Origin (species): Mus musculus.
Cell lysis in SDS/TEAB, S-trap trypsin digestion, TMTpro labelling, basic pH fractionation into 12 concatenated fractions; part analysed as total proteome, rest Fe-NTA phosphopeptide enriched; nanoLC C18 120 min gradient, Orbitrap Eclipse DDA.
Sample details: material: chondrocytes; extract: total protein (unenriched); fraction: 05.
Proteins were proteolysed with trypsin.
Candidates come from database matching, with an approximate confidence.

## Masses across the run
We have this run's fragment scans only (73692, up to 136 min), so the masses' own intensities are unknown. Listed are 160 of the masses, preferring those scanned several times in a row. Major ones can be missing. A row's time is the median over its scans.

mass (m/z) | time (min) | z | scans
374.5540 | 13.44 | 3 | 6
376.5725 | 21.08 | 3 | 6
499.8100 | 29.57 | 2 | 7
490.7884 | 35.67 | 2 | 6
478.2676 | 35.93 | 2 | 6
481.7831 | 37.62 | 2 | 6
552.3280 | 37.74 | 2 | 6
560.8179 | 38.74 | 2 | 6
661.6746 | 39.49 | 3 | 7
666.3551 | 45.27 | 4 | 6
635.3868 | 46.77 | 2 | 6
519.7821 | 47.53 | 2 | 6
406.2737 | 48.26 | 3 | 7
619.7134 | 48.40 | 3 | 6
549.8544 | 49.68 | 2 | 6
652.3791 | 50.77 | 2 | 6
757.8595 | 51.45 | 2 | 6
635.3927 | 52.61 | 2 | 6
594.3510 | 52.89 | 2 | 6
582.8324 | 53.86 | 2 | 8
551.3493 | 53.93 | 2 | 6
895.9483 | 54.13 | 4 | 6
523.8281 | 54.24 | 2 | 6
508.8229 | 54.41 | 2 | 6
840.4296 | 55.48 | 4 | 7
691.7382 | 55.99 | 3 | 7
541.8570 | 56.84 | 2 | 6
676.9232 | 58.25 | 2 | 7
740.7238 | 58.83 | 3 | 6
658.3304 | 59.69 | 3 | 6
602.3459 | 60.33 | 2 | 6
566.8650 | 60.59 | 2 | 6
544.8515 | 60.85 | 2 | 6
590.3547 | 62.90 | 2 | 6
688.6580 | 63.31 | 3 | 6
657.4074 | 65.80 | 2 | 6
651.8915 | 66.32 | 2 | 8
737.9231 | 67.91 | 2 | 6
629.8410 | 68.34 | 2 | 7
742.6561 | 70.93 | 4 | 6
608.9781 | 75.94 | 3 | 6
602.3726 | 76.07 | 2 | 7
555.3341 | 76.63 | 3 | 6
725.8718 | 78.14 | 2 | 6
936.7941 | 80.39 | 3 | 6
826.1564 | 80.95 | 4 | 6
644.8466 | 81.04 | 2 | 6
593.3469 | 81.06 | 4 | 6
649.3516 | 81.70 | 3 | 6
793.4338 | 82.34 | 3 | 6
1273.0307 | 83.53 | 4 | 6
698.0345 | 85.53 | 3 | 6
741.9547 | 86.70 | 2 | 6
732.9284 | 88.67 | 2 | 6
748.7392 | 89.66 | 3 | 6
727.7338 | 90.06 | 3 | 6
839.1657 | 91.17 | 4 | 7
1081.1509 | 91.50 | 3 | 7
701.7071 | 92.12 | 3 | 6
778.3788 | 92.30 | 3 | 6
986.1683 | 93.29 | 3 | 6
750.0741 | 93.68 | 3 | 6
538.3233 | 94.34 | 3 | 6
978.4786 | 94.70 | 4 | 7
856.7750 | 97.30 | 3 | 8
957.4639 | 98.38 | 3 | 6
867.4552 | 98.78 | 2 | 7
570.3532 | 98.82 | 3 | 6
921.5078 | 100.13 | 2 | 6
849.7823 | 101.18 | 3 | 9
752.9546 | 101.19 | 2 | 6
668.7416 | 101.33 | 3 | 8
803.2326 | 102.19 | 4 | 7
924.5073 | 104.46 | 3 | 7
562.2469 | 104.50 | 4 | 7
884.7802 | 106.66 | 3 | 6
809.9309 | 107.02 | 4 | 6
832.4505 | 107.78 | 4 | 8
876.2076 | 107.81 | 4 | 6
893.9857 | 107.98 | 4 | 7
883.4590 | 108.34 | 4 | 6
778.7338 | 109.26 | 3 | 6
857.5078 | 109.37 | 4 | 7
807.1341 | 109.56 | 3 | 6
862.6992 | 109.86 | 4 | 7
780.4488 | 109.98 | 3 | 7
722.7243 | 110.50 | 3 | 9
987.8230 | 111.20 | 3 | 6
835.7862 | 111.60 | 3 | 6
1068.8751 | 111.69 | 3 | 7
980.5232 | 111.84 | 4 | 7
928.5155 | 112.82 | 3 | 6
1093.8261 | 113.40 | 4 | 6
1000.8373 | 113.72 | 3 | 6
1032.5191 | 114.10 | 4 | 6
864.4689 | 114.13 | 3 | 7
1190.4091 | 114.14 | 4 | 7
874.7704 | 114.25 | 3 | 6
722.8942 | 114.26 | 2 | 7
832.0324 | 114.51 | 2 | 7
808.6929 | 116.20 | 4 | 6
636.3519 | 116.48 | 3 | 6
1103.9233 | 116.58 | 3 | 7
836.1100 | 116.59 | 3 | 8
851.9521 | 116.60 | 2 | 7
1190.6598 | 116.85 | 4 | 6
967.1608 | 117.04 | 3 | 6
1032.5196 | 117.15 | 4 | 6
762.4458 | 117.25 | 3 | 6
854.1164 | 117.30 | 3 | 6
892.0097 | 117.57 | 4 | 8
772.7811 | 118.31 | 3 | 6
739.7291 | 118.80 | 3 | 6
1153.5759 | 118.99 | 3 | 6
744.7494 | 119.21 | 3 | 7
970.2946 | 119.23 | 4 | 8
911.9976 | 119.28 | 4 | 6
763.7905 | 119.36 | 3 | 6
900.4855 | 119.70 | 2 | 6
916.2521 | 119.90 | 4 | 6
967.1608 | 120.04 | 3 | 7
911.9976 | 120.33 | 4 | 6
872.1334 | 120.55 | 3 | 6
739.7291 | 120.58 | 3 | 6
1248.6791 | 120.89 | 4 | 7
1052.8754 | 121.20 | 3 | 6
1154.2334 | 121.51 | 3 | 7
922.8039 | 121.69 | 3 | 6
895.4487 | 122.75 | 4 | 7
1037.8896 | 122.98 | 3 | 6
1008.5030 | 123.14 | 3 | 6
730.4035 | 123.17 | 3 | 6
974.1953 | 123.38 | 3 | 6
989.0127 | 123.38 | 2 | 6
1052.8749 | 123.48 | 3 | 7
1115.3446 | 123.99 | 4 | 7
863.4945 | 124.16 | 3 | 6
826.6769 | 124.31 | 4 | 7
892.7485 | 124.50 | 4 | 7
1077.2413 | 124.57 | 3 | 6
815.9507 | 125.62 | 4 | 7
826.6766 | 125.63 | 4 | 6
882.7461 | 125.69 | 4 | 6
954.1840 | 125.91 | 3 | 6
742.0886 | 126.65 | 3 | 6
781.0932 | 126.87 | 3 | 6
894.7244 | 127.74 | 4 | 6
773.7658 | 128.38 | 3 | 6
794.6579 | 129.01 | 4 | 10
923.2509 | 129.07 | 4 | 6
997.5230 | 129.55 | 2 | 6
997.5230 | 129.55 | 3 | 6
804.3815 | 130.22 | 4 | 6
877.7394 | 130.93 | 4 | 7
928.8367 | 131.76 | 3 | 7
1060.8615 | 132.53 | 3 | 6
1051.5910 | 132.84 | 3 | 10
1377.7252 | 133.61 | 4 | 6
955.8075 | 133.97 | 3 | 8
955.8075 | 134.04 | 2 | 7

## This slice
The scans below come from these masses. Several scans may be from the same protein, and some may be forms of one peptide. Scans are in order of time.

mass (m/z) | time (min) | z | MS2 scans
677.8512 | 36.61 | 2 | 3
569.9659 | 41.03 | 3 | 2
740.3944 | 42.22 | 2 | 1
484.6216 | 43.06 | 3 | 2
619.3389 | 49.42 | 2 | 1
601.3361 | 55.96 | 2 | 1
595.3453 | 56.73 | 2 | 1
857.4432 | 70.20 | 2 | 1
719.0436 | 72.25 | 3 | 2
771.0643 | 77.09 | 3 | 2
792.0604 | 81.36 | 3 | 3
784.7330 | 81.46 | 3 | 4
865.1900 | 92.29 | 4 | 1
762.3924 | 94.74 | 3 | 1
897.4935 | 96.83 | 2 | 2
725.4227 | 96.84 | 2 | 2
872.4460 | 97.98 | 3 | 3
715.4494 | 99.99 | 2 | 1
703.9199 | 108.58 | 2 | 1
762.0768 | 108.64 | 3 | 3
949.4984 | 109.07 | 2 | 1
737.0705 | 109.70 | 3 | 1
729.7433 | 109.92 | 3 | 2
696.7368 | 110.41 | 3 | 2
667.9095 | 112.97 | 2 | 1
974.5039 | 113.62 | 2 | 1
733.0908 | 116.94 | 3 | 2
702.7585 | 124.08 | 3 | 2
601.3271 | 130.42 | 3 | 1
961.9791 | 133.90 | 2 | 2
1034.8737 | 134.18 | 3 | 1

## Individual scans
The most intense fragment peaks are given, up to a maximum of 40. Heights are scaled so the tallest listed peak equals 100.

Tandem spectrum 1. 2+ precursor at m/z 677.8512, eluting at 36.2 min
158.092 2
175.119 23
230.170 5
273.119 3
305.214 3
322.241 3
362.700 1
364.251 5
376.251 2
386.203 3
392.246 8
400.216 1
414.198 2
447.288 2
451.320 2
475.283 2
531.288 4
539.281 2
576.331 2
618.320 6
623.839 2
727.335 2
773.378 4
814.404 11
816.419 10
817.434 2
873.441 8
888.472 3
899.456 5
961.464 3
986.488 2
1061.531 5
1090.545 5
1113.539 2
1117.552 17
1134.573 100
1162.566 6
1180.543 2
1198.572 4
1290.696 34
Proposed peptides:
1) [TMTpro]-SM[Oxidation]PTSGALDR | 99%
Peak assignments:
* 158.092 = y1-17
* 175.119 = y1
* 273.119 = y2-17
* 305.214 = cleaved tag
* 364.251 = a1
* 386.203 = y3-17
* 392.246 = b1
* 414.198 = PTSGA internal
* 475.283 = b2-64
* 531.288 = y5
* 539.281 = b2
* 618.320 = y6
* 816.419 = y8
* 817.434 = b6-64
* 888.472 = b7-64
* 899.456 = y9-64
* 1162.566 = b9-18

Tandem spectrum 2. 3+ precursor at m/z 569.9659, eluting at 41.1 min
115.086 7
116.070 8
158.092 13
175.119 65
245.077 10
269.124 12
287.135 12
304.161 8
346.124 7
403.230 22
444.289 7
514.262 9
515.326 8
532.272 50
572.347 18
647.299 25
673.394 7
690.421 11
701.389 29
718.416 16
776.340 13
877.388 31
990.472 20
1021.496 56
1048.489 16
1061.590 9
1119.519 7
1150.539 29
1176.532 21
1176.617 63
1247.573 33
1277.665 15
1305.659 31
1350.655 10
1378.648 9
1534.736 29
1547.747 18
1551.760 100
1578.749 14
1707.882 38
Proposed peptides:
1) [TMTpro]-RAGELTEDEVER | 99%
Peak assignments:
* 158.092 = y1-17
* 175.119 = y1
* 245.077 = ED internal
* 287.135 = y2-17
* 304.161 = y2
* 346.124 = TED internal
* 403.230 = y3
* 514.262 = y4-18
* 515.326 = b2-17
* 532.272 = y4
* 572.347 = b3-17
* 647.299 = y5
* 690.421 = a4
* 701.389 = b4-17
* 718.416 = b4
* 776.340 = y6
* 877.388 = y7
* 990.472 = y8
* 1061.590 = b7
* 1119.519 = y9
* 1176.532 = y10
* 1176.617 = b8
* 1247.573 = y11
* 1277.665 = a9
* 1305.659 = b9
* 1707.882 = prec

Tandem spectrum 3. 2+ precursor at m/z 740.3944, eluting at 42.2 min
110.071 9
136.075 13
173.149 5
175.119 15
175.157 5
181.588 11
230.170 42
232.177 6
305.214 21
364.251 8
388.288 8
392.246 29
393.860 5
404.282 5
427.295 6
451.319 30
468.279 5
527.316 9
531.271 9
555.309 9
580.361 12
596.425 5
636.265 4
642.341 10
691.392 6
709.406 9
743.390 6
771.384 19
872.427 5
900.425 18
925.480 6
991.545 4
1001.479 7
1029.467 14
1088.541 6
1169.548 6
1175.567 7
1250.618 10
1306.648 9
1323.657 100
Proposed peptides:
1) [TMTpro]-SYSEEEK[TMTpro] | 99%
Peak assignments:
* 136.075 = imm(Y)
* 305.214 = cleaved tag
* 364.251 = a1
* 392.246 = b1
* 451.319 = y1
* 527.316 = a2
* 555.309 = b2
* 580.361 = y2
* 642.341 = b3
* 691.392 = y3-18
* 709.406 = y3
* 743.390 = a4
* 771.384 = b4
* 872.427 = a5
* 900.425 = b5
* 925.480 = y5
* 1001.479 = a6
* 1029.467 = b6
* 1088.541 = y6

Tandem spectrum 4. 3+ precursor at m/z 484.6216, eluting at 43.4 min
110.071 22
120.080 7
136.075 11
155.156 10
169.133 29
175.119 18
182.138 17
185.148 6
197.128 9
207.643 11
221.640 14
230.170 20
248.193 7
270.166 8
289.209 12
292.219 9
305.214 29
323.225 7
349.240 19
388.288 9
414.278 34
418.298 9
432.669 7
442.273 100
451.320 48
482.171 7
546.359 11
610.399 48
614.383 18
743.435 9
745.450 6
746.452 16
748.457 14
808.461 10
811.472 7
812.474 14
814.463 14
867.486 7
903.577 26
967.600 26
Proposed peptides:
1) [TMTpro]-HPVAEYK[TMTpro] | 99%
Peak assignments:
* 110.071 = imm(H)
* 136.075 = imm(Y)
* 169.133 = PV-28 internal
* 197.128 = PV internal
* 221.640 = b1(2+)
* 270.166 = b2(2+)
* 305.214 = cleaved tag
* 414.278 = a1
* 442.273 = b1
* 451.320 = y1
* 610.399 = a3
* 614.383 = y2
* 814.463 = y4

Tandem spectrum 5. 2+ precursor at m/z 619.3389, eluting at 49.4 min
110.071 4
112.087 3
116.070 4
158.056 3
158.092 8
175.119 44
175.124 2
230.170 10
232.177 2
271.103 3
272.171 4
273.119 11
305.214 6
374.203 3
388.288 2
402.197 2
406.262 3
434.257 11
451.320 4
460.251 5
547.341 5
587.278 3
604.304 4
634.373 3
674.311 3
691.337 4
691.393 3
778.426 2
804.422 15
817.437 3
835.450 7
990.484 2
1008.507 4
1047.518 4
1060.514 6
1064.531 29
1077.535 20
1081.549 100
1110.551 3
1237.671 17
Proposed peptides:
1) [TMTpro]-ELSGSGLDR | 99%
Peak assignments:
* 112.087 = imm(R-17)
* 158.092 = y1-17
* 175.119 = y1
* 273.119 = y2-17
* 305.214 = cleaved tag
* 406.262 = a1
* 434.257 = b1
* 460.251 = y4
* 547.341 = b2
* 587.278 = y6-17
* 604.304 = y6
* 634.373 = b3
* 674.311 = y7-17
* 691.337 = y7
* 691.393 = b4
* 778.426 = b5
* 804.422 = y8
* 817.437 = b6-18
* 835.450 = b6
* 1237.671 = prec

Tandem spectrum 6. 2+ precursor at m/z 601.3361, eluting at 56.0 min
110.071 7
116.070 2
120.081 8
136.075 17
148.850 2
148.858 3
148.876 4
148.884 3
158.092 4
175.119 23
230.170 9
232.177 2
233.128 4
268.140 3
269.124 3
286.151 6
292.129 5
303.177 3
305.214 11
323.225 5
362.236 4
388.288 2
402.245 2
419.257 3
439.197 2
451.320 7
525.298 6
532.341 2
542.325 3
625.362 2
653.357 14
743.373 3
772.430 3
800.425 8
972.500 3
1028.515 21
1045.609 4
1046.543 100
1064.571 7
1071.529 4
Proposed peptides:
1) [TMTpro]-GYQFVQR | 99%
Peak assignments:
* 120.081 = imm(F)
* 136.075 = imm(Y)
* 158.092 = y1-17
* 175.119 = y1
* 286.151 = y2-17
* 303.177 = y2
* 305.214 = cleaved tag
* 362.236 = b1
* 402.245 = y3
* 439.197 = YQF internal
* 525.298 = b2
* 625.362 = a3
* 653.357 = b3
* 772.430 = a4
* 800.425 = b4

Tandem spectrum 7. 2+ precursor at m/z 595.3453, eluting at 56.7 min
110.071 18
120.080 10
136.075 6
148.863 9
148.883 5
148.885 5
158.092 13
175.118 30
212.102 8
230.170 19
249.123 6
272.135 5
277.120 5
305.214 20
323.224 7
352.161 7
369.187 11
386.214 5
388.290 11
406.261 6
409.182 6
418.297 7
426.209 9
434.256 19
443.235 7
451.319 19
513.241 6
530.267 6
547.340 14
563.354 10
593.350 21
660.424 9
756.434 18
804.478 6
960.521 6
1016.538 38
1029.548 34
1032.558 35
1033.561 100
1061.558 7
Proposed peptides:
1) [TMTpro]-ELLSGPNR | 99%
Peak assignments:
* 158.092 = y1-17
* 175.118 = y1
* 272.135 = y2-17
* 305.214 = cleaved tag
* 369.187 = y3-17
* 386.214 = y3
* 406.261 = a1
* 426.209 = y4-17
* 434.256 = b1
* 443.235 = y4
* 513.241 = y5-17
* 530.267 = y5
* 547.340 = b2
* 660.424 = b3
* 756.434 = y7
* 804.478 = b5

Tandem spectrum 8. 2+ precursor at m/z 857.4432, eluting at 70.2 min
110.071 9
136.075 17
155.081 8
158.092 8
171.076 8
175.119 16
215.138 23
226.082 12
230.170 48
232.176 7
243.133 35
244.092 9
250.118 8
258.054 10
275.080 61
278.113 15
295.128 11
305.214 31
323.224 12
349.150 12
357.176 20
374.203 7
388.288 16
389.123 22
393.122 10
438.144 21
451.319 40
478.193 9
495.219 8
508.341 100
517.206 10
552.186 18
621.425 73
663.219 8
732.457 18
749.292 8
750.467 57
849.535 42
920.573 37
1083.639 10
Proposed peptides:
1) LENC[Carbamidomethyl]NYAVELGK[TMTpro] | 80%
2) IENC[Carbamidomethyl]NYAVELGK[TMTpro] | 15%
I/L variants: identical fragment masses.
Peak assignments (first sequence):
* 136.075 = imm(Y)
* 215.138 = a2
* 226.082 = EN-18 internal
* 243.133 = b2
* 244.092 = EN internal
* 250.118 = NY-28 internal
* 275.080 = NC[Carbamidomethyl] internal
* 278.113 = NY internal
* 305.214 = cleaved tag
* 349.150 = NYA internal
* 357.176 = b3
* 389.123 = NC[Carbamidomethyl]N internal
* 438.144 = C[Carbamidomethyl]NY internal
* 451.319 = y1
* 508.341 = y2
* 517.206 = b4
* 552.186 = NC[Carbamidomethyl]NY internal
* 621.425 = y3
* 732.457 = y4-18
* 750.467 = y4
* 849.535 = y5
* 920.573 = y6
* 1083.639 = y7

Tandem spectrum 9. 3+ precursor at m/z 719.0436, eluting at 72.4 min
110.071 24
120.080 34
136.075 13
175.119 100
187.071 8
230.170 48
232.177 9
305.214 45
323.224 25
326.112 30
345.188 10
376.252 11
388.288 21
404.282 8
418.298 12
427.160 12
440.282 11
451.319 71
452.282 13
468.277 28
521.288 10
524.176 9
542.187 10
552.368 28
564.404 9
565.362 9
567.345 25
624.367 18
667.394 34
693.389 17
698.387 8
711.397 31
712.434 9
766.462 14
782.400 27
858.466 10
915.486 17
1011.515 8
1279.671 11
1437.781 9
Proposed peptides:
1) [TMTpro]-YVGSFGNSSGEVDTK[TMTpro] | 99%
Peak assignments:
* 120.080 = imm(F)
* 136.075 = imm(Y)
* 187.071 = GE internal
* 305.214 = cleaved tag
* 440.282 = a1
* 451.319 = y1
* 468.277 = b1
* 552.368 = y2
* 567.345 = b2
* 624.367 = b3
* 667.394 = y3
* 693.389 = b4-18
* 711.397 = b4
* 766.462 = y4
* 858.466 = b5
* 915.486 = b6
* 1011.515 = b7-18

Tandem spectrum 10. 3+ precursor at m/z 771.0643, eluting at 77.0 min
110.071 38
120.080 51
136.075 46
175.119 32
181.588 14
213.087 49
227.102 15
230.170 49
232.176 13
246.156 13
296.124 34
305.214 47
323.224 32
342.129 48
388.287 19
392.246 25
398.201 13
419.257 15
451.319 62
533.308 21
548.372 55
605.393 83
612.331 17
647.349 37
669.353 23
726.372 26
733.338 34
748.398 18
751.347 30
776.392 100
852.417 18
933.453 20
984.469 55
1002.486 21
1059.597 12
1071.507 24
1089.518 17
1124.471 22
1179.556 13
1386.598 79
Proposed peptides:
1) [TMTpro]-PMNEPESYPDEIGPK[TMTpro] | 99%
Peak assignments:
* 136.075 = imm(Y)
* 305.214 = cleaved tag
* 342.129 = PDE internal
* 451.319 = y1
* 533.308 = b2
* 548.372 = y2
* 605.393 = y3
* 647.349 = b3
* 748.398 = a4
* 776.392 = b4
* 984.469 = b6-18
* 1002.486 = b6
* 1059.597 = y7
* 1071.507 = b7-18
* 1089.518 = b7

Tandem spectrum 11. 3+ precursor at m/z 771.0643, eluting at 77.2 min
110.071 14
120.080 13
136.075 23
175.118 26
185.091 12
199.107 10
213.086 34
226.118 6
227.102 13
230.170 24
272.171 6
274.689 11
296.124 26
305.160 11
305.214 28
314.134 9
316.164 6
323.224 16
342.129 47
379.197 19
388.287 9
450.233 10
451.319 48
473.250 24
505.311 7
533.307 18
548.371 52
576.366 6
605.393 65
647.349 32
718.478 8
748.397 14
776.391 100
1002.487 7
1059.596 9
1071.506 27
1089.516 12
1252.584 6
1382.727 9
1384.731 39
The same precursor as scan 10 and at about the same time. The peaks in common include that scan's b3, b4, b6, b7, y1, y2, y3 and y7.
Proposed peptides:
1) [TMTpro]-PMNEPESYPDEIGPK[TMTpro] | 99%
Peak assignments:
* 136.075 = imm(Y)
* 185.091 = PD-28 internal
* 199.107 = EP-28 internal
* 213.086 = PD internal
* 227.102 = EP internal
* 274.689 = y2(2+)
* 296.124 = PES-18 internal
* 305.214 = cleaved tag
* 314.134 = PES internal
* 342.129 = PDE internal
* 451.319 = y1
* 505.311 = a2
* 533.307 = b2
* 548.371 = y2
* 605.393 = y3
* 647.349 = b3
* 718.478 = y4
* 748.397 = a4
* 776.391 = b4
* 1002.487 = b6
* 1059.596 = y7
* 1071.506 = b7-18
* 1089.516 = b7
* 1252.584 = b8

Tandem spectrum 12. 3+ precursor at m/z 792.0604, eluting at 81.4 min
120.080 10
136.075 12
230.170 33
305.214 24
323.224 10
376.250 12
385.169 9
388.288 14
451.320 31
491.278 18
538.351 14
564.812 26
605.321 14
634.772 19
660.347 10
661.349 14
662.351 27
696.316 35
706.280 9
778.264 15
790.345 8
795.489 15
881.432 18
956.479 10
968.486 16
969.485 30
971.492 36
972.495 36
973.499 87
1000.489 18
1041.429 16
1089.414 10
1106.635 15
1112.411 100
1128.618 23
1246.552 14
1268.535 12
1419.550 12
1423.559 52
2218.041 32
Proposed peptides:
1) [TMTpro]-ADNFEYSDPVDGSISK[TMTpro] with a sodium ion in place of a proton (+21.982 Da); the site is not settled | 90%
Peak assignments:
* 120.080 = imm(F)
* 136.075 = imm(Y)
* 305.214 = cleaved tag
* 376.250 = b1
* 451.320 = y1
* 491.278 = b2
* 538.351 = y2
* 605.321 = b3
* 795.489 = y5
* 881.432 = b5
* 1106.635 = y8
* 1268.535 = b8

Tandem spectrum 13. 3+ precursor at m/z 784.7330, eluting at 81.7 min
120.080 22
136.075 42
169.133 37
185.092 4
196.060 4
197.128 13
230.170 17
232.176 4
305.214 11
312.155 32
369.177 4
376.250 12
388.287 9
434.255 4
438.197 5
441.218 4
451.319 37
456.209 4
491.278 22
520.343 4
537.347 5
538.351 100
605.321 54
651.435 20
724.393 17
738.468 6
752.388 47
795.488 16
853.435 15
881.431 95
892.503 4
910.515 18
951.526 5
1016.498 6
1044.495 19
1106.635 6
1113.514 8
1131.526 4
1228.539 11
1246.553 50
Compared with scan 12, this peptide measures about 21.98 Da lighter. The peaks in common include that scan's b1, b2, b3, b5, y1, y2, y5 and y8. Shifted by that mass: scan 12's b8 to 1246.553.
Proposed peptides:
1) [TMTpro]-ADNFEYSDPVDGSISK[TMTpro] | 99%
Peak assignments:
* 120.080 = imm(F)
* 136.075 = imm(Y)
* 169.133 = PV-28 internal
* 197.128 = PV internal
* 305.214 = cleaved tag
* 312.155 = DPV internal
* 369.177 = PVDG internal
* 376.250 = b1
* 451.319 = y1
* 456.209 = PVDGS internal
* 491.278 = b2
* 520.343 = y2-18
* 538.351 = y2
* 605.321 = b3
* 651.435 = y3
* 724.393 = a4
* 738.468 = y4
* 752.388 = b4
* 795.488 = y5
* 853.435 = a5
* 881.431 = b5
* 892.503 = y6-18
* 910.515 = y6
* 1016.498 = a6
* 1044.495 = b6
* 1106.635 = y8
* 1113.514 = b7-18
* 1131.526 = b7
* 1228.539 = b8-18
* 1246.553 = b8

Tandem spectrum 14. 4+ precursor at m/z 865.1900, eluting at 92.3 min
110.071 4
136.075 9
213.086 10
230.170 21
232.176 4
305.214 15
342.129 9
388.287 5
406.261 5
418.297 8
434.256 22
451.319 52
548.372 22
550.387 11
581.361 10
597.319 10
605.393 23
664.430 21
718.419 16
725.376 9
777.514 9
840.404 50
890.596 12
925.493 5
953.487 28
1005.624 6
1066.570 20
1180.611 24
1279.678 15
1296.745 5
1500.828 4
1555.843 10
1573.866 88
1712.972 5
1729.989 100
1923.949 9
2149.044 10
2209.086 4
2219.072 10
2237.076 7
Compared with scan 10, the neutral mass is about 1146.56 Da heavier. The peaks in common include that scan's y1, y2 and y3. Shifted by that mass: scan 10's b6 to 2149.044 (b14 here).
Proposed peptides:
1) [TMTpro]-LYHYVEWRPMNEPESYPDEIGPK[TMTpro] | 90%
Peak assignments:
* 110.071 = imm(H)
* 136.075 = imm(Y)
* 305.214 = cleaved tag
* 342.129 = PDE internal
* 418.297 = b1
* 451.319 = y1
* 548.372 = y2
* 581.361 = b2
* 605.393 = y3
* 718.419 = b3
* 2149.044 = b14

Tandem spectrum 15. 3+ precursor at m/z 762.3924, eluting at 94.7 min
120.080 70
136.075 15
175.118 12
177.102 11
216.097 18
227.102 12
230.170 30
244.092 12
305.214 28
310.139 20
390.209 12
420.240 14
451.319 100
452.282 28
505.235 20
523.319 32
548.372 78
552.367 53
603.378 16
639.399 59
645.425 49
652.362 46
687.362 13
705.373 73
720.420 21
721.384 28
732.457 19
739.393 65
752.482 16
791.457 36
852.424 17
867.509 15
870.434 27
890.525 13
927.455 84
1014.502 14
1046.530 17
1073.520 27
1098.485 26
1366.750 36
Proposed peptides:
1) [TMTpro]-FAESMGFTNEDLSTK[TMTpro] | 99%
Peak assignments:
* 120.080 = imm(F)
* 216.097 = TN internal
* 244.092 = NE internal
* 305.214 = cleaved tag
* 451.319 = y1
* 452.282 = b1
* 523.319 = b2
* 552.367 = y2
* 639.399 = y3
* 652.362 = b3
* 721.384 = b4-18
* 739.393 = b4
* 752.482 = y4
* 852.424 = b5-18
* 867.509 = y5
* 870.434 = b5
* 927.455 = b6

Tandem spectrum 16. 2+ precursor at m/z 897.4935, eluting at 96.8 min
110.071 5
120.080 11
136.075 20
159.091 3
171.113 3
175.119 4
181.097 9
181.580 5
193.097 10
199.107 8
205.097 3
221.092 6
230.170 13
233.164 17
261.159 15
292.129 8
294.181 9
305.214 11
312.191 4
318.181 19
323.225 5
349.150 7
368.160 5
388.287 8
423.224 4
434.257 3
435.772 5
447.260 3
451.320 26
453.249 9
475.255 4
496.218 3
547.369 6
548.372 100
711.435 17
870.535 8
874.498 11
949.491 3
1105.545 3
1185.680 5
Proposed peptides:
1) LFGYQPTIYYPK[TMTpro] | 99%
Peak assignments:
* 120.080 = imm(F)
* 136.075 = imm(Y)
* 171.113 = PT-28 internal
* 181.097 = PT-18 internal
* 193.097 = GY-28 internal
* 199.107 = PT internal
* 205.097 = FG internal
* 221.092 = GY internal
* 233.164 = a2
* 261.159 = b2
* 292.129 = YQ internal
* 294.181 = PTI-18 internal
* 305.214 = cleaved tag
* 312.191 = PTI internal
* 318.181 = b3
* 349.150 = GYQ internal
* 368.160 = FGY internal
* 451.320 = y1
* 475.255 = PTIY internal
* 496.218 = FGYQ internal
* 548.372 = y2
* 711.435 = y3
* 874.498 = y4
* 1185.680 = y7

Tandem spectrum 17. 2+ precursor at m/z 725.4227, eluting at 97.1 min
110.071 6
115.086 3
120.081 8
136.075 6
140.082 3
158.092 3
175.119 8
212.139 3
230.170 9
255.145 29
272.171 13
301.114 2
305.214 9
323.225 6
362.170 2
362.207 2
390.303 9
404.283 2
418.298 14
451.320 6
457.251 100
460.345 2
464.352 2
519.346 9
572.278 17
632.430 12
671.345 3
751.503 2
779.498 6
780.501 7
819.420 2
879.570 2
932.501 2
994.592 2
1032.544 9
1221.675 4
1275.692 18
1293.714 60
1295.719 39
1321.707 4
Proposed peptides: no peptide assigned

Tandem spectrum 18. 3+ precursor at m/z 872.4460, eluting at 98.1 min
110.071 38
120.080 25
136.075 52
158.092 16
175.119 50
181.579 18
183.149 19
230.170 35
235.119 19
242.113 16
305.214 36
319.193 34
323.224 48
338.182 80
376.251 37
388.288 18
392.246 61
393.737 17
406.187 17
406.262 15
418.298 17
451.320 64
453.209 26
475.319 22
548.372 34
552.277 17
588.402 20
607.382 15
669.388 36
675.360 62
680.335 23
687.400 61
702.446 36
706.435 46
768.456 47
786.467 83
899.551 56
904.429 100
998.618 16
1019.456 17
Proposed peptides:
1) [TMTpro]-SPPTVLVIC[Carbamidomethyl]GPGNN[Deamidated]GGDGLVC[Carbamidomethyl]AR | 90%
Peak assignments:
* 158.092 = y1-17
* 175.119 = y1
* 305.214 = cleaved tag
* 338.182 = y6(2+)
* 392.246 = b1
* 406.187 = y3
* 607.382 = PPTVLV internal
* 669.388 = b4-18
* 675.360 = y6
* 687.400 = b4
* 768.456 = b5-18
* 786.467 = b5
* 899.551 = b6
* 904.429 = y9
* 998.618 = b7
* 1019.456 = y10

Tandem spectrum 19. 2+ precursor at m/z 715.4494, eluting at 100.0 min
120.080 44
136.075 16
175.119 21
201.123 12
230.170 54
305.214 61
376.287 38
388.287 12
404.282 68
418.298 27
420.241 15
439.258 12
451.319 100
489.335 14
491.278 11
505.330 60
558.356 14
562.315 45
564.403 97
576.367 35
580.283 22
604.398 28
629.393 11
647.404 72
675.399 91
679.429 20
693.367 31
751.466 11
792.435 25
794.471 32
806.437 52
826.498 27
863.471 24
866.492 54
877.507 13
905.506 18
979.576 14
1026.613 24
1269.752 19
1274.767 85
Proposed peptides:
1) [TMTpro]-VTVFDLK[TMTpro] | 99%
Peak assignments:
* 120.080 = imm(F)
* 201.123 = TV internal
* 305.214 = cleaved tag
* 376.287 = a1
* 404.282 = b1
* 451.319 = y1
* 505.330 = b2
* 564.403 = y2
* 604.398 = b3
* 679.429 = y3
* 751.466 = b4
* 826.498 = y4
* 866.492 = b5
* 979.576 = b6
* 1026.613 = y6
Likely co-fragmented peptide: [TMTpro]-LASAFTEEQAVLYNQR, charge 3, m/z 715.38; its peaks: y1 175.119, b2 489.335, b3 576.367, y4 580.283, b4 647.404, y5 693.367, y6 792.435, b5 794.471, y7 863.471

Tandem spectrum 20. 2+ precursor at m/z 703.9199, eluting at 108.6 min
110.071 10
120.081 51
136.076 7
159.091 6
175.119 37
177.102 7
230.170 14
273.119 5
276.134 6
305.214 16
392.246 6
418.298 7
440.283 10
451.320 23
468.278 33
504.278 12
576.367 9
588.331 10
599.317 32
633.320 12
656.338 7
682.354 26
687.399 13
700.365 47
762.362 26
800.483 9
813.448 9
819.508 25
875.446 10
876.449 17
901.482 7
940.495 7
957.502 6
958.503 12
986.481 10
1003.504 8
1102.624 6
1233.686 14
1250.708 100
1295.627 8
Proposed peptides: unassigned
Several fragments fit a peptide of similar m/z: [TMTpro]-YMTISGFQIEETIDR, charge 3, m/z 703.03; its peaks: y1 175.119, y4 504.278, b2 599.317, y5 633.320, b3 700.365, y6 762.362, b4 813.448, y7 875.446, b6 957.502, y8 1003.504

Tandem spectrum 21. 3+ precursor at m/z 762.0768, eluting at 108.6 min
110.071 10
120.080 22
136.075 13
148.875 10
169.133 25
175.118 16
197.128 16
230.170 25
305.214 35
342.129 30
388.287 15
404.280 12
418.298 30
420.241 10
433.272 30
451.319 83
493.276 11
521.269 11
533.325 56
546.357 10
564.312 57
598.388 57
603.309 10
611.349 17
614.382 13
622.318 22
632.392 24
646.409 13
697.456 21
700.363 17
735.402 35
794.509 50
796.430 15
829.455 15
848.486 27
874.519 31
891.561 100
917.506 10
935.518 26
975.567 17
Proposed peptides:
1) [TMTpro]-GMELLSPEDLVNAC[Carbamidomethyl]K[TMTpro] | 99%
Peak assignments:
* 305.214 = cleaved tag
* 342.129 = PED internal
* 451.319 = y1
* 493.276 = b2
* 611.349 = y2
* 622.318 = b3
* 735.402 = b4
* 796.430 = y4
* 848.486 = b5
* 917.506 = b6-18
* 935.518 = b6
Likely co-fragmented peptide: [TMTpro]-LDLDLTSDSQPPVFK[TMTpro], charge 3, m/z 761.76; its peaks: b2 533.325, y2 598.388, b3 646.409, y3 697.456, y4 794.509, b5 874.519, y5 891.561, b6 975.567

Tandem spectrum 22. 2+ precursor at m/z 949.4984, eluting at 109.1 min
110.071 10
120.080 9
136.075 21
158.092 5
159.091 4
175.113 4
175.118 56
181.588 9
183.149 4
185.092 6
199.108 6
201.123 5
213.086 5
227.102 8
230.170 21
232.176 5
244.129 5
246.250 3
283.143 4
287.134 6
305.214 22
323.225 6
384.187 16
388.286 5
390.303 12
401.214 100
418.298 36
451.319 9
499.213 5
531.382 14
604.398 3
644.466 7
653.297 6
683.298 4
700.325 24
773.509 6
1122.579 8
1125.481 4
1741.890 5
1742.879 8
Proposed peptides:
1) [TMTpro]-LLIEFYDSPDPER | 99%
Peak assignments:
* 120.080 = imm(F)
* 136.075 = imm(Y)
* 158.092 = y1-17
* 175.118 = y1
* 185.092 = SP internal
* 199.108 = PE-28 internal
* 213.086 = PD internal
* 227.102 = PE internal
* 287.134 = y2-17
* 305.214 = cleaved tag
* 384.187 = y3-17
* 390.303 = a1
* 401.214 = y3
* 418.298 = b1
* 499.213 = y4-17
* 531.382 = b2
* 644.466 = b3
* 683.298 = y6-17
* 700.325 = y6
* 773.509 = b4
* 1125.481 = y9

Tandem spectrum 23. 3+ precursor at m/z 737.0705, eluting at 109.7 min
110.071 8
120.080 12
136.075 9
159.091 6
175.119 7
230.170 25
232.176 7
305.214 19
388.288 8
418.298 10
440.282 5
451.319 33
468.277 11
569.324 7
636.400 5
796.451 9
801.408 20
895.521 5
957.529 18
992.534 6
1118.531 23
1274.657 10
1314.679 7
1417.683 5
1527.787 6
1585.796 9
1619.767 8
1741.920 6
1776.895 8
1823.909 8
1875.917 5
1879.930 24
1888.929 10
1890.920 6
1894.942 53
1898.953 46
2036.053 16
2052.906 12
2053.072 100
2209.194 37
Proposed peptides:
1) [TMTpro]-YTLNVLEDLGEGQK[TMTpro] with a sodium ion in place of a proton (+21.982 Da); the site is not settled | 90%
Peak assignments:
* 136.075 = imm(Y)
* 305.214 = cleaved tag
* 440.282 = a1
* 451.319 = y1
* 468.277 = b1
* 569.324 = b2
* 636.400 = y3
* 796.451 = b4
* 895.521 = b5
* 1274.657 = b8
* 1314.679 = y9
* 1527.787 = y11
* 1741.920 = y13
* 2209.194 = prec

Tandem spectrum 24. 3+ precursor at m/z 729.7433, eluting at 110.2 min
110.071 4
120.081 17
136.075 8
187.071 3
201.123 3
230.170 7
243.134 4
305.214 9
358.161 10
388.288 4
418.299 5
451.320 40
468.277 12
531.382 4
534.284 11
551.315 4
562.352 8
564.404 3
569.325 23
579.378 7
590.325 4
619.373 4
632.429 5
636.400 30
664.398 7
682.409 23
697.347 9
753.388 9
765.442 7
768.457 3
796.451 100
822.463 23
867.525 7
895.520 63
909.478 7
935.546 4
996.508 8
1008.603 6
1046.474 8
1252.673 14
Relative to scan 23, this peptide measures about 21.98 Da lighter. The peaks in common include that scan's b1, b2, b4, b5, y1 and y3. Shifted by that mass: scan 23's b8 to 1252.673.
Proposed peptides:
1) [TMTpro]-YTLNVLEDLGEGQK[TMTpro] | 99%
Peak assignments:
* 136.075 = imm(Y)
* 187.071 = GE internal
* 243.134 = LE internal
* 305.214 = cleaved tag
* 358.161 = LED internal
* 451.320 = y1
* 468.277 = b1
* 551.315 = b2-18
* 562.352 = y2-17
* 569.325 = b2
* 579.378 = y2
* 619.373 = y3-17
* 636.400 = y3
* 664.398 = b3-18
* 682.409 = b3
* 765.442 = y4
* 768.457 = a4
* 796.451 = b4
* 822.463 = y5
* 867.525 = a5
* 895.520 = b5
* 935.546 = y6
* 1008.603 = b6
* 1252.673 = b8

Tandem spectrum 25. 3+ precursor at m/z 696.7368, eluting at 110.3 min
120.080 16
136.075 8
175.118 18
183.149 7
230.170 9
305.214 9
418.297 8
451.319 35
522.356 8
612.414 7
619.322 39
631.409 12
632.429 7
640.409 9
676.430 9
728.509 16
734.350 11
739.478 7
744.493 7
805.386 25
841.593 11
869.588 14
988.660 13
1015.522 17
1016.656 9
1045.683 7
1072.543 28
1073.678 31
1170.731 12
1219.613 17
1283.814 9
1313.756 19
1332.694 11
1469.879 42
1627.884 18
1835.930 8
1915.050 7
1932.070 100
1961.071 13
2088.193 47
Proposed peptides:
1) [TMTpro]-RPVVLFGPIADIAMER | 99%
Peak assignments:
* 120.080 = imm(F)
* 175.118 = y1
* 305.214 = cleaved tag
* 619.322 = y5
* 640.409 = b3-17
* 734.350 = y6
* 739.478 = b4-17
* 805.386 = y7
* 841.593 = a5
* 869.588 = b5
* 988.660 = a6
* 1015.522 = y9
* 1016.656 = b6
* 1045.683 = a7
* 1072.543 = y10
* 1073.678 = b7
* 1170.731 = b8
* 1219.613 = y11
* 1283.814 = b9
* 1332.694 = y12
* 1469.879 = b11
* 1627.884 = y15
* 2088.193 = prec

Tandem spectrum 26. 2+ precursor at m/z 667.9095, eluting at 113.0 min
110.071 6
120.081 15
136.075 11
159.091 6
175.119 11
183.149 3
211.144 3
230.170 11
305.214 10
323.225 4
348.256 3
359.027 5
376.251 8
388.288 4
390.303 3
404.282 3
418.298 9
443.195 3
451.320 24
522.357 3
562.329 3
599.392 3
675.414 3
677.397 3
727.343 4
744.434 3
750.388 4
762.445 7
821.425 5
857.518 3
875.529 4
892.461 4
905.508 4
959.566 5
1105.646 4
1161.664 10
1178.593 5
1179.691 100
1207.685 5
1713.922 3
Proposed peptides:
1) [TMTpro]-AWLSILATR | 99%
Peak assignments:
* 159.091 = imm(W)
* 175.119 = y1
* 305.214 = cleaved tag
* 348.256 = a1
* 376.251 = b1
* 562.329 = b2
* 675.414 = b3
* 744.434 = b4-18
* 762.445 = b4
* 857.518 = b5-18
* 875.529 = b5
* 959.566 = y8

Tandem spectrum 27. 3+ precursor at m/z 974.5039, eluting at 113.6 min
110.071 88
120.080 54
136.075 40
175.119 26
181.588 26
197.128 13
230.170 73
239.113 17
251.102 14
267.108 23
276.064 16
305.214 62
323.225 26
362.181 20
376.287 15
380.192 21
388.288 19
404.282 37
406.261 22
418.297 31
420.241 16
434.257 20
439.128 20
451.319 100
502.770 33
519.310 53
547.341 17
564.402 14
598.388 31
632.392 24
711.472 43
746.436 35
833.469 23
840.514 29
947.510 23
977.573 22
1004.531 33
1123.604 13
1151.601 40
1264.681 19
Proposed peptides:
1) [TMTpro]-VDLNSNGFIC[Carbamidomethyl]DYELHELFK[TMTpro] | 99%
Peak assignments:
* 110.071 = imm(H)
* 120.080 = imm(F)
* 136.075 = imm(Y)
* 239.113 = HE-28 internal
* 267.108 = HE internal
* 276.064 = C[Carbamidomethyl]D internal
* 305.214 = cleaved tag
* 362.181 = ELH-18 internal
* 376.287 = a1
* 380.192 = ELH internal
* 404.282 = b1
* 439.128 = C[Carbamidomethyl]DY internal
* 451.319 = y1
* 519.310 = b2
* 598.388 = y2
* 632.392 = b3
* 711.472 = y3
* 746.436 = b4
* 833.469 = b5
* 840.514 = y4
* 947.510 = b6
* 977.573 = y5
* 1004.531 = b7
* 1123.604 = a8
* 1151.601 = b8
* 1264.681 = b9

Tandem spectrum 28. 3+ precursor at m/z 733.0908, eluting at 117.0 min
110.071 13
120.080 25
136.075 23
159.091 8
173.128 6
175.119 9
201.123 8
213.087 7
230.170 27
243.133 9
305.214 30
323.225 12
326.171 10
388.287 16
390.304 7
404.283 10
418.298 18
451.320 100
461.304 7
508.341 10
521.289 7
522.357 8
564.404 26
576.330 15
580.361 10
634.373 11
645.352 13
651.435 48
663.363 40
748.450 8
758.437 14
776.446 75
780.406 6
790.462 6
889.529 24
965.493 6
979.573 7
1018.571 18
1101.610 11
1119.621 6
Proposed peptides:
1) [TMTpro]-GVDSILETVDNVSLK[TMTpro] | 99%
Peak assignments:
* 173.128 = SI-28 internal
* 201.123 = SI internal
* 243.133 = LE internal
* 305.214 = cleaved tag
* 451.320 = y1
* 461.304 = b2
* 564.404 = y2
* 576.330 = b3
* 645.352 = b4-18
* 651.435 = y3
* 663.363 = b4
* 748.450 = a5
* 758.437 = b5-18
* 776.446 = b5
* 889.529 = b6
* 979.573 = y6
* 1018.571 = b7
* 1101.610 = b8-18
* 1119.621 = b8

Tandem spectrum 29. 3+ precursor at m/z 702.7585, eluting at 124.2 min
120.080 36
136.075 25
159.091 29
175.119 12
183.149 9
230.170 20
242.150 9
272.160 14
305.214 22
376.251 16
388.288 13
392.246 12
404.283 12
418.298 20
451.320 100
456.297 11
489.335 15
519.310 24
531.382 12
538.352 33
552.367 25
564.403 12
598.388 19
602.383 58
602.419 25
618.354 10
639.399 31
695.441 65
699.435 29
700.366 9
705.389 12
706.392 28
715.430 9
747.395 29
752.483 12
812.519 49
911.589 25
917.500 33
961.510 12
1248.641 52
Proposed peptides:
1) [TMTpro]-SPLPLVVNTWPFK[TMTpro] | 99%
Peak assignments:
* 120.080 = imm(F)
* 159.091 = imm(W)
* 305.214 = cleaved tag
* 392.246 = b1
* 451.320 = y1
* 598.388 = y2
* 602.383 = b3
* 695.441 = y3
* 699.435 = b4
* 812.519 = b5
* 911.589 = b6

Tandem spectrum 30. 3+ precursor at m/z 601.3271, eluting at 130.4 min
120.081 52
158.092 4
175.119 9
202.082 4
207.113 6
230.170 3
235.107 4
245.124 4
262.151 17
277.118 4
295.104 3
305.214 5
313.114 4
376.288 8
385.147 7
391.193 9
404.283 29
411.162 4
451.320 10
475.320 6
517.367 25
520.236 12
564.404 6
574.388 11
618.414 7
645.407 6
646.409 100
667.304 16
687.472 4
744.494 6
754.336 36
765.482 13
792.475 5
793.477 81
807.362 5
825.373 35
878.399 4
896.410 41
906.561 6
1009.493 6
Proposed peptides:
1) [TMTpro]-VLEFLAASFEESR | 99%
Peak assignments:
* 120.081 = imm(F)
* 158.092 = y1-17
* 175.119 = y1
* 207.113 = SF-28 internal
* 235.107 = SF internal
* 245.124 = y2-17
* 262.151 = y2
* 277.118 = EF internal
* 305.214 = cleaved tag
* 376.288 = a1
* 391.193 = y3
* 404.283 = b1
* 517.367 = b2
* 520.236 = y4
* 618.414 = a3
* 646.409 = b3
* 667.304 = y5
* 754.336 = y6
* 765.482 = a4
* 793.477 = b4
* 807.362 = y7-18
* 825.373 = y7
* 878.399 = y8-18
* 896.410 = y8
* 906.561 = b5
* 1009.493 = y9

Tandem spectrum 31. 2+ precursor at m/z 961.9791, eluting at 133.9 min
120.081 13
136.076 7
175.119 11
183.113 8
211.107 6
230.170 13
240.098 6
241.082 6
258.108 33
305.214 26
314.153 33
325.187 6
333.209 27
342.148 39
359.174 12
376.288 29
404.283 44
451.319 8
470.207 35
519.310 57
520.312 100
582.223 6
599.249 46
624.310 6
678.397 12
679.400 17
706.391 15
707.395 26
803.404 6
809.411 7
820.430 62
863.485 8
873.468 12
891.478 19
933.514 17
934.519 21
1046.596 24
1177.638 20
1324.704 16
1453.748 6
Proposed peptides: unknown

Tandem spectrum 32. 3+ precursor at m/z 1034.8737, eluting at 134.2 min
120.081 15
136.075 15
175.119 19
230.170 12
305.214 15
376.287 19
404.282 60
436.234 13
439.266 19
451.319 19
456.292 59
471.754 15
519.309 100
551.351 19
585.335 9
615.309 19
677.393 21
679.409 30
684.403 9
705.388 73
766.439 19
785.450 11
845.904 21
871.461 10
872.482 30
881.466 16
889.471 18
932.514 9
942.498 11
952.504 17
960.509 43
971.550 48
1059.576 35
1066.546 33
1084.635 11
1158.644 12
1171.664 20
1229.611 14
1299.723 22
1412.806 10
Proposed peptides:
1) [TMTpro]-VFQSN[Deamidated]ANYAENFIQSIVSTVEPALR | 99%
Peak assignments:
* 120.081 = imm(F)
* 136.075 = imm(Y)
* 175.119 = y1
* 305.214 = cleaved tag
* 376.287 = a1
* 404.282 = b1
* 439.266 = y4-17
* 456.292 = y4
* 551.351 = b2
* 585.335 = y5
* 679.409 = b3
* 684.403 = y6
* 766.439 = b4
* 785.450 = y7
* 872.482 = y8
* 881.466 = b5
* 952.504 = b6
* 971.550 = y9
* 1066.546 = b7
* 1084.635 = y10
* 1171.664 = y11
* 1229.611 = b8
* 1299.723 = y12
* 1412.806 = y13

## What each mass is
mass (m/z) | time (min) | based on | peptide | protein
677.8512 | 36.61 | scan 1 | [TMTpro]-SM[Oxidation]PTSGALDR | Pgm1
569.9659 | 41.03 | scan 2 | [TMTpro]-RAGELTEDEVER | Rps18
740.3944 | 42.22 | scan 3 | [TMTpro]-SYSEEEK[TMTpro] | Pls3 (or a close relative)
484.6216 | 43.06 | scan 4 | [TMTpro]-HPVAEYK[TMTpro] | Colgalt2
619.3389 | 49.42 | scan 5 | [TMTpro]-ELSGSGLDR | Cog8
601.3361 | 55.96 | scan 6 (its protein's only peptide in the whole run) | [TMTpro]-GYQFVQR | Rhot2 (rests on one peptide)
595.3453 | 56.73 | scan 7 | [TMTpro]-ELLSGPNR | Pgm1
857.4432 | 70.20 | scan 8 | LENC[Carbamidomethyl]NYAVELGK[TMTpro] (I or L uncertain) | Pls3 (or a close relative)
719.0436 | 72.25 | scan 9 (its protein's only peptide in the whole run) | [TMTpro]-YVGSFGNSSGEVDTK[TMTpro] | Cwf19l1 (rests on one peptide)
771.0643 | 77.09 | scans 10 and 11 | [TMTpro]-PMNEPESYPDEIGPK[TMTpro] | Colgalt2
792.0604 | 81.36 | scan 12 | [TMTpro]-ADNFEYSDPVDGSISK[TMTpro] and a sodium ion in place of a proton (+21.982 Da), position not fixed by the fragments | Pgm1
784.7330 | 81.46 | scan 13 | [TMTpro]-ADNFEYSDPVDGSISK[TMTpro] | Pgm1
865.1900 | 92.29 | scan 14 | [TMTpro]-LYHYVEWRPMNEPESYPDEIGPK[TMTpro] | Colgalt2
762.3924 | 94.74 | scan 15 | [TMTpro]-FAESMGFTNEDLSTK[TMTpro] | Aga
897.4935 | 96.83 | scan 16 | LFGYQPTIYYPK[TMTpro] | Naxe
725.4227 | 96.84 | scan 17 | not assigned | -
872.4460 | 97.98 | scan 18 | [TMTpro]-SPPTVLVIC[Carbamidomethyl]GPGNN[Deamidated]GGDGLVC[Carbamidomethyl]AR | Naxe
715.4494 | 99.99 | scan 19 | [TMTpro]-VTVFDLK[TMTpro] | Pwp2
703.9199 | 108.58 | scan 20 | not assigned | -
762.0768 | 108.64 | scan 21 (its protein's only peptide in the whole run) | [TMTpro]-GMELLSPEDLVNAC[Carbamidomethyl]K[TMTpro] | Vps36 (rests on one peptide)
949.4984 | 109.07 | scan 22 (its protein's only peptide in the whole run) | [TMTpro]-LLIEFYDSPDPER | Agpat5 (rests on one peptide)
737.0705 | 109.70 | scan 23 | [TMTpro]-YTLNVLEDLGEGQK[TMTpro] and a sodium ion in place of a proton (+21.982 Da), position not fixed by the fragments | Pls3
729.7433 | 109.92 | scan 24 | [TMTpro]-YTLNVLEDLGEGQK[TMTpro] | Pls3
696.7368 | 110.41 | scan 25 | [TMTpro]-RPVVLFGPIADIAMER | Tjp2
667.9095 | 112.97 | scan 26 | [TMTpro]-AWLSILATR | Pgm1
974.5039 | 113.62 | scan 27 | [TMTpro]-VDLNSNGFIC[Carbamidomethyl]DYELHELFK[TMTpro] | Pls3
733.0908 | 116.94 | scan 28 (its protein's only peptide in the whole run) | [TMTpro]-GVDSILETVDNVSLK[TMTpro] | R3hcc1l (rests on one peptide)
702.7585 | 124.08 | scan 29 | [TMTpro]-SPLPLVVNTWPFK[TMTpro] | Aga
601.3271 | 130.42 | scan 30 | [TMTpro]-VLEFLAASFEESR | Pwp2
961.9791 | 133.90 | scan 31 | not assigned | -
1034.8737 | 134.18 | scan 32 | [TMTpro]-VFQSN[Deamidated]ANYAENFIQSIVSTVEPALR | Pgm1

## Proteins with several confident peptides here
- Scans 1, 7, 12, 13, 26 and 32: 5 peptides of Phosphoglucomutase-1 (Pgm1, Q9D0F9). These scans cover residues 28-52, 210-217, 334-343, 397-405 and 471-486 of its 562 residues.
- Scans 3, 8, 23, 24 and 27: 4 peptides of Plastin-3 (Pls3, Q99K51). These scans cover residues 24-42, 120-126, 460-471 and 505-518 of its 630 residues. 2 of the peptides could also come from a close relative.
- Scans 4, 10, 11 and 14: 3 peptides of Procollagen galactosyltransferase 2 (Colgalt2, Q6NVG7). These scans cover residues 111-133 and 532-538 of its 625 residues.
- Scans 15 and 29: 2 peptides of N(4)-(beta-N-acetylglucosaminyl)-L-asparaginase (Aga, Q64191). These scans cover residues 25-37 and 135-149 of its 346 residues.
- Scans 16 and 18: 2 peptides of NAD(P)H-hydrate epimerase (Naxe, Q8K4Z3). These scans cover residues 101-123 and 127-138 of its 282 residues.
- Scans 19 and 30: 2 peptides of Periodic tryptophan protein 2 homolog (Pwp2, Q8BU03). These scans cover residues 37-43 and 802-814 of its 919 residues.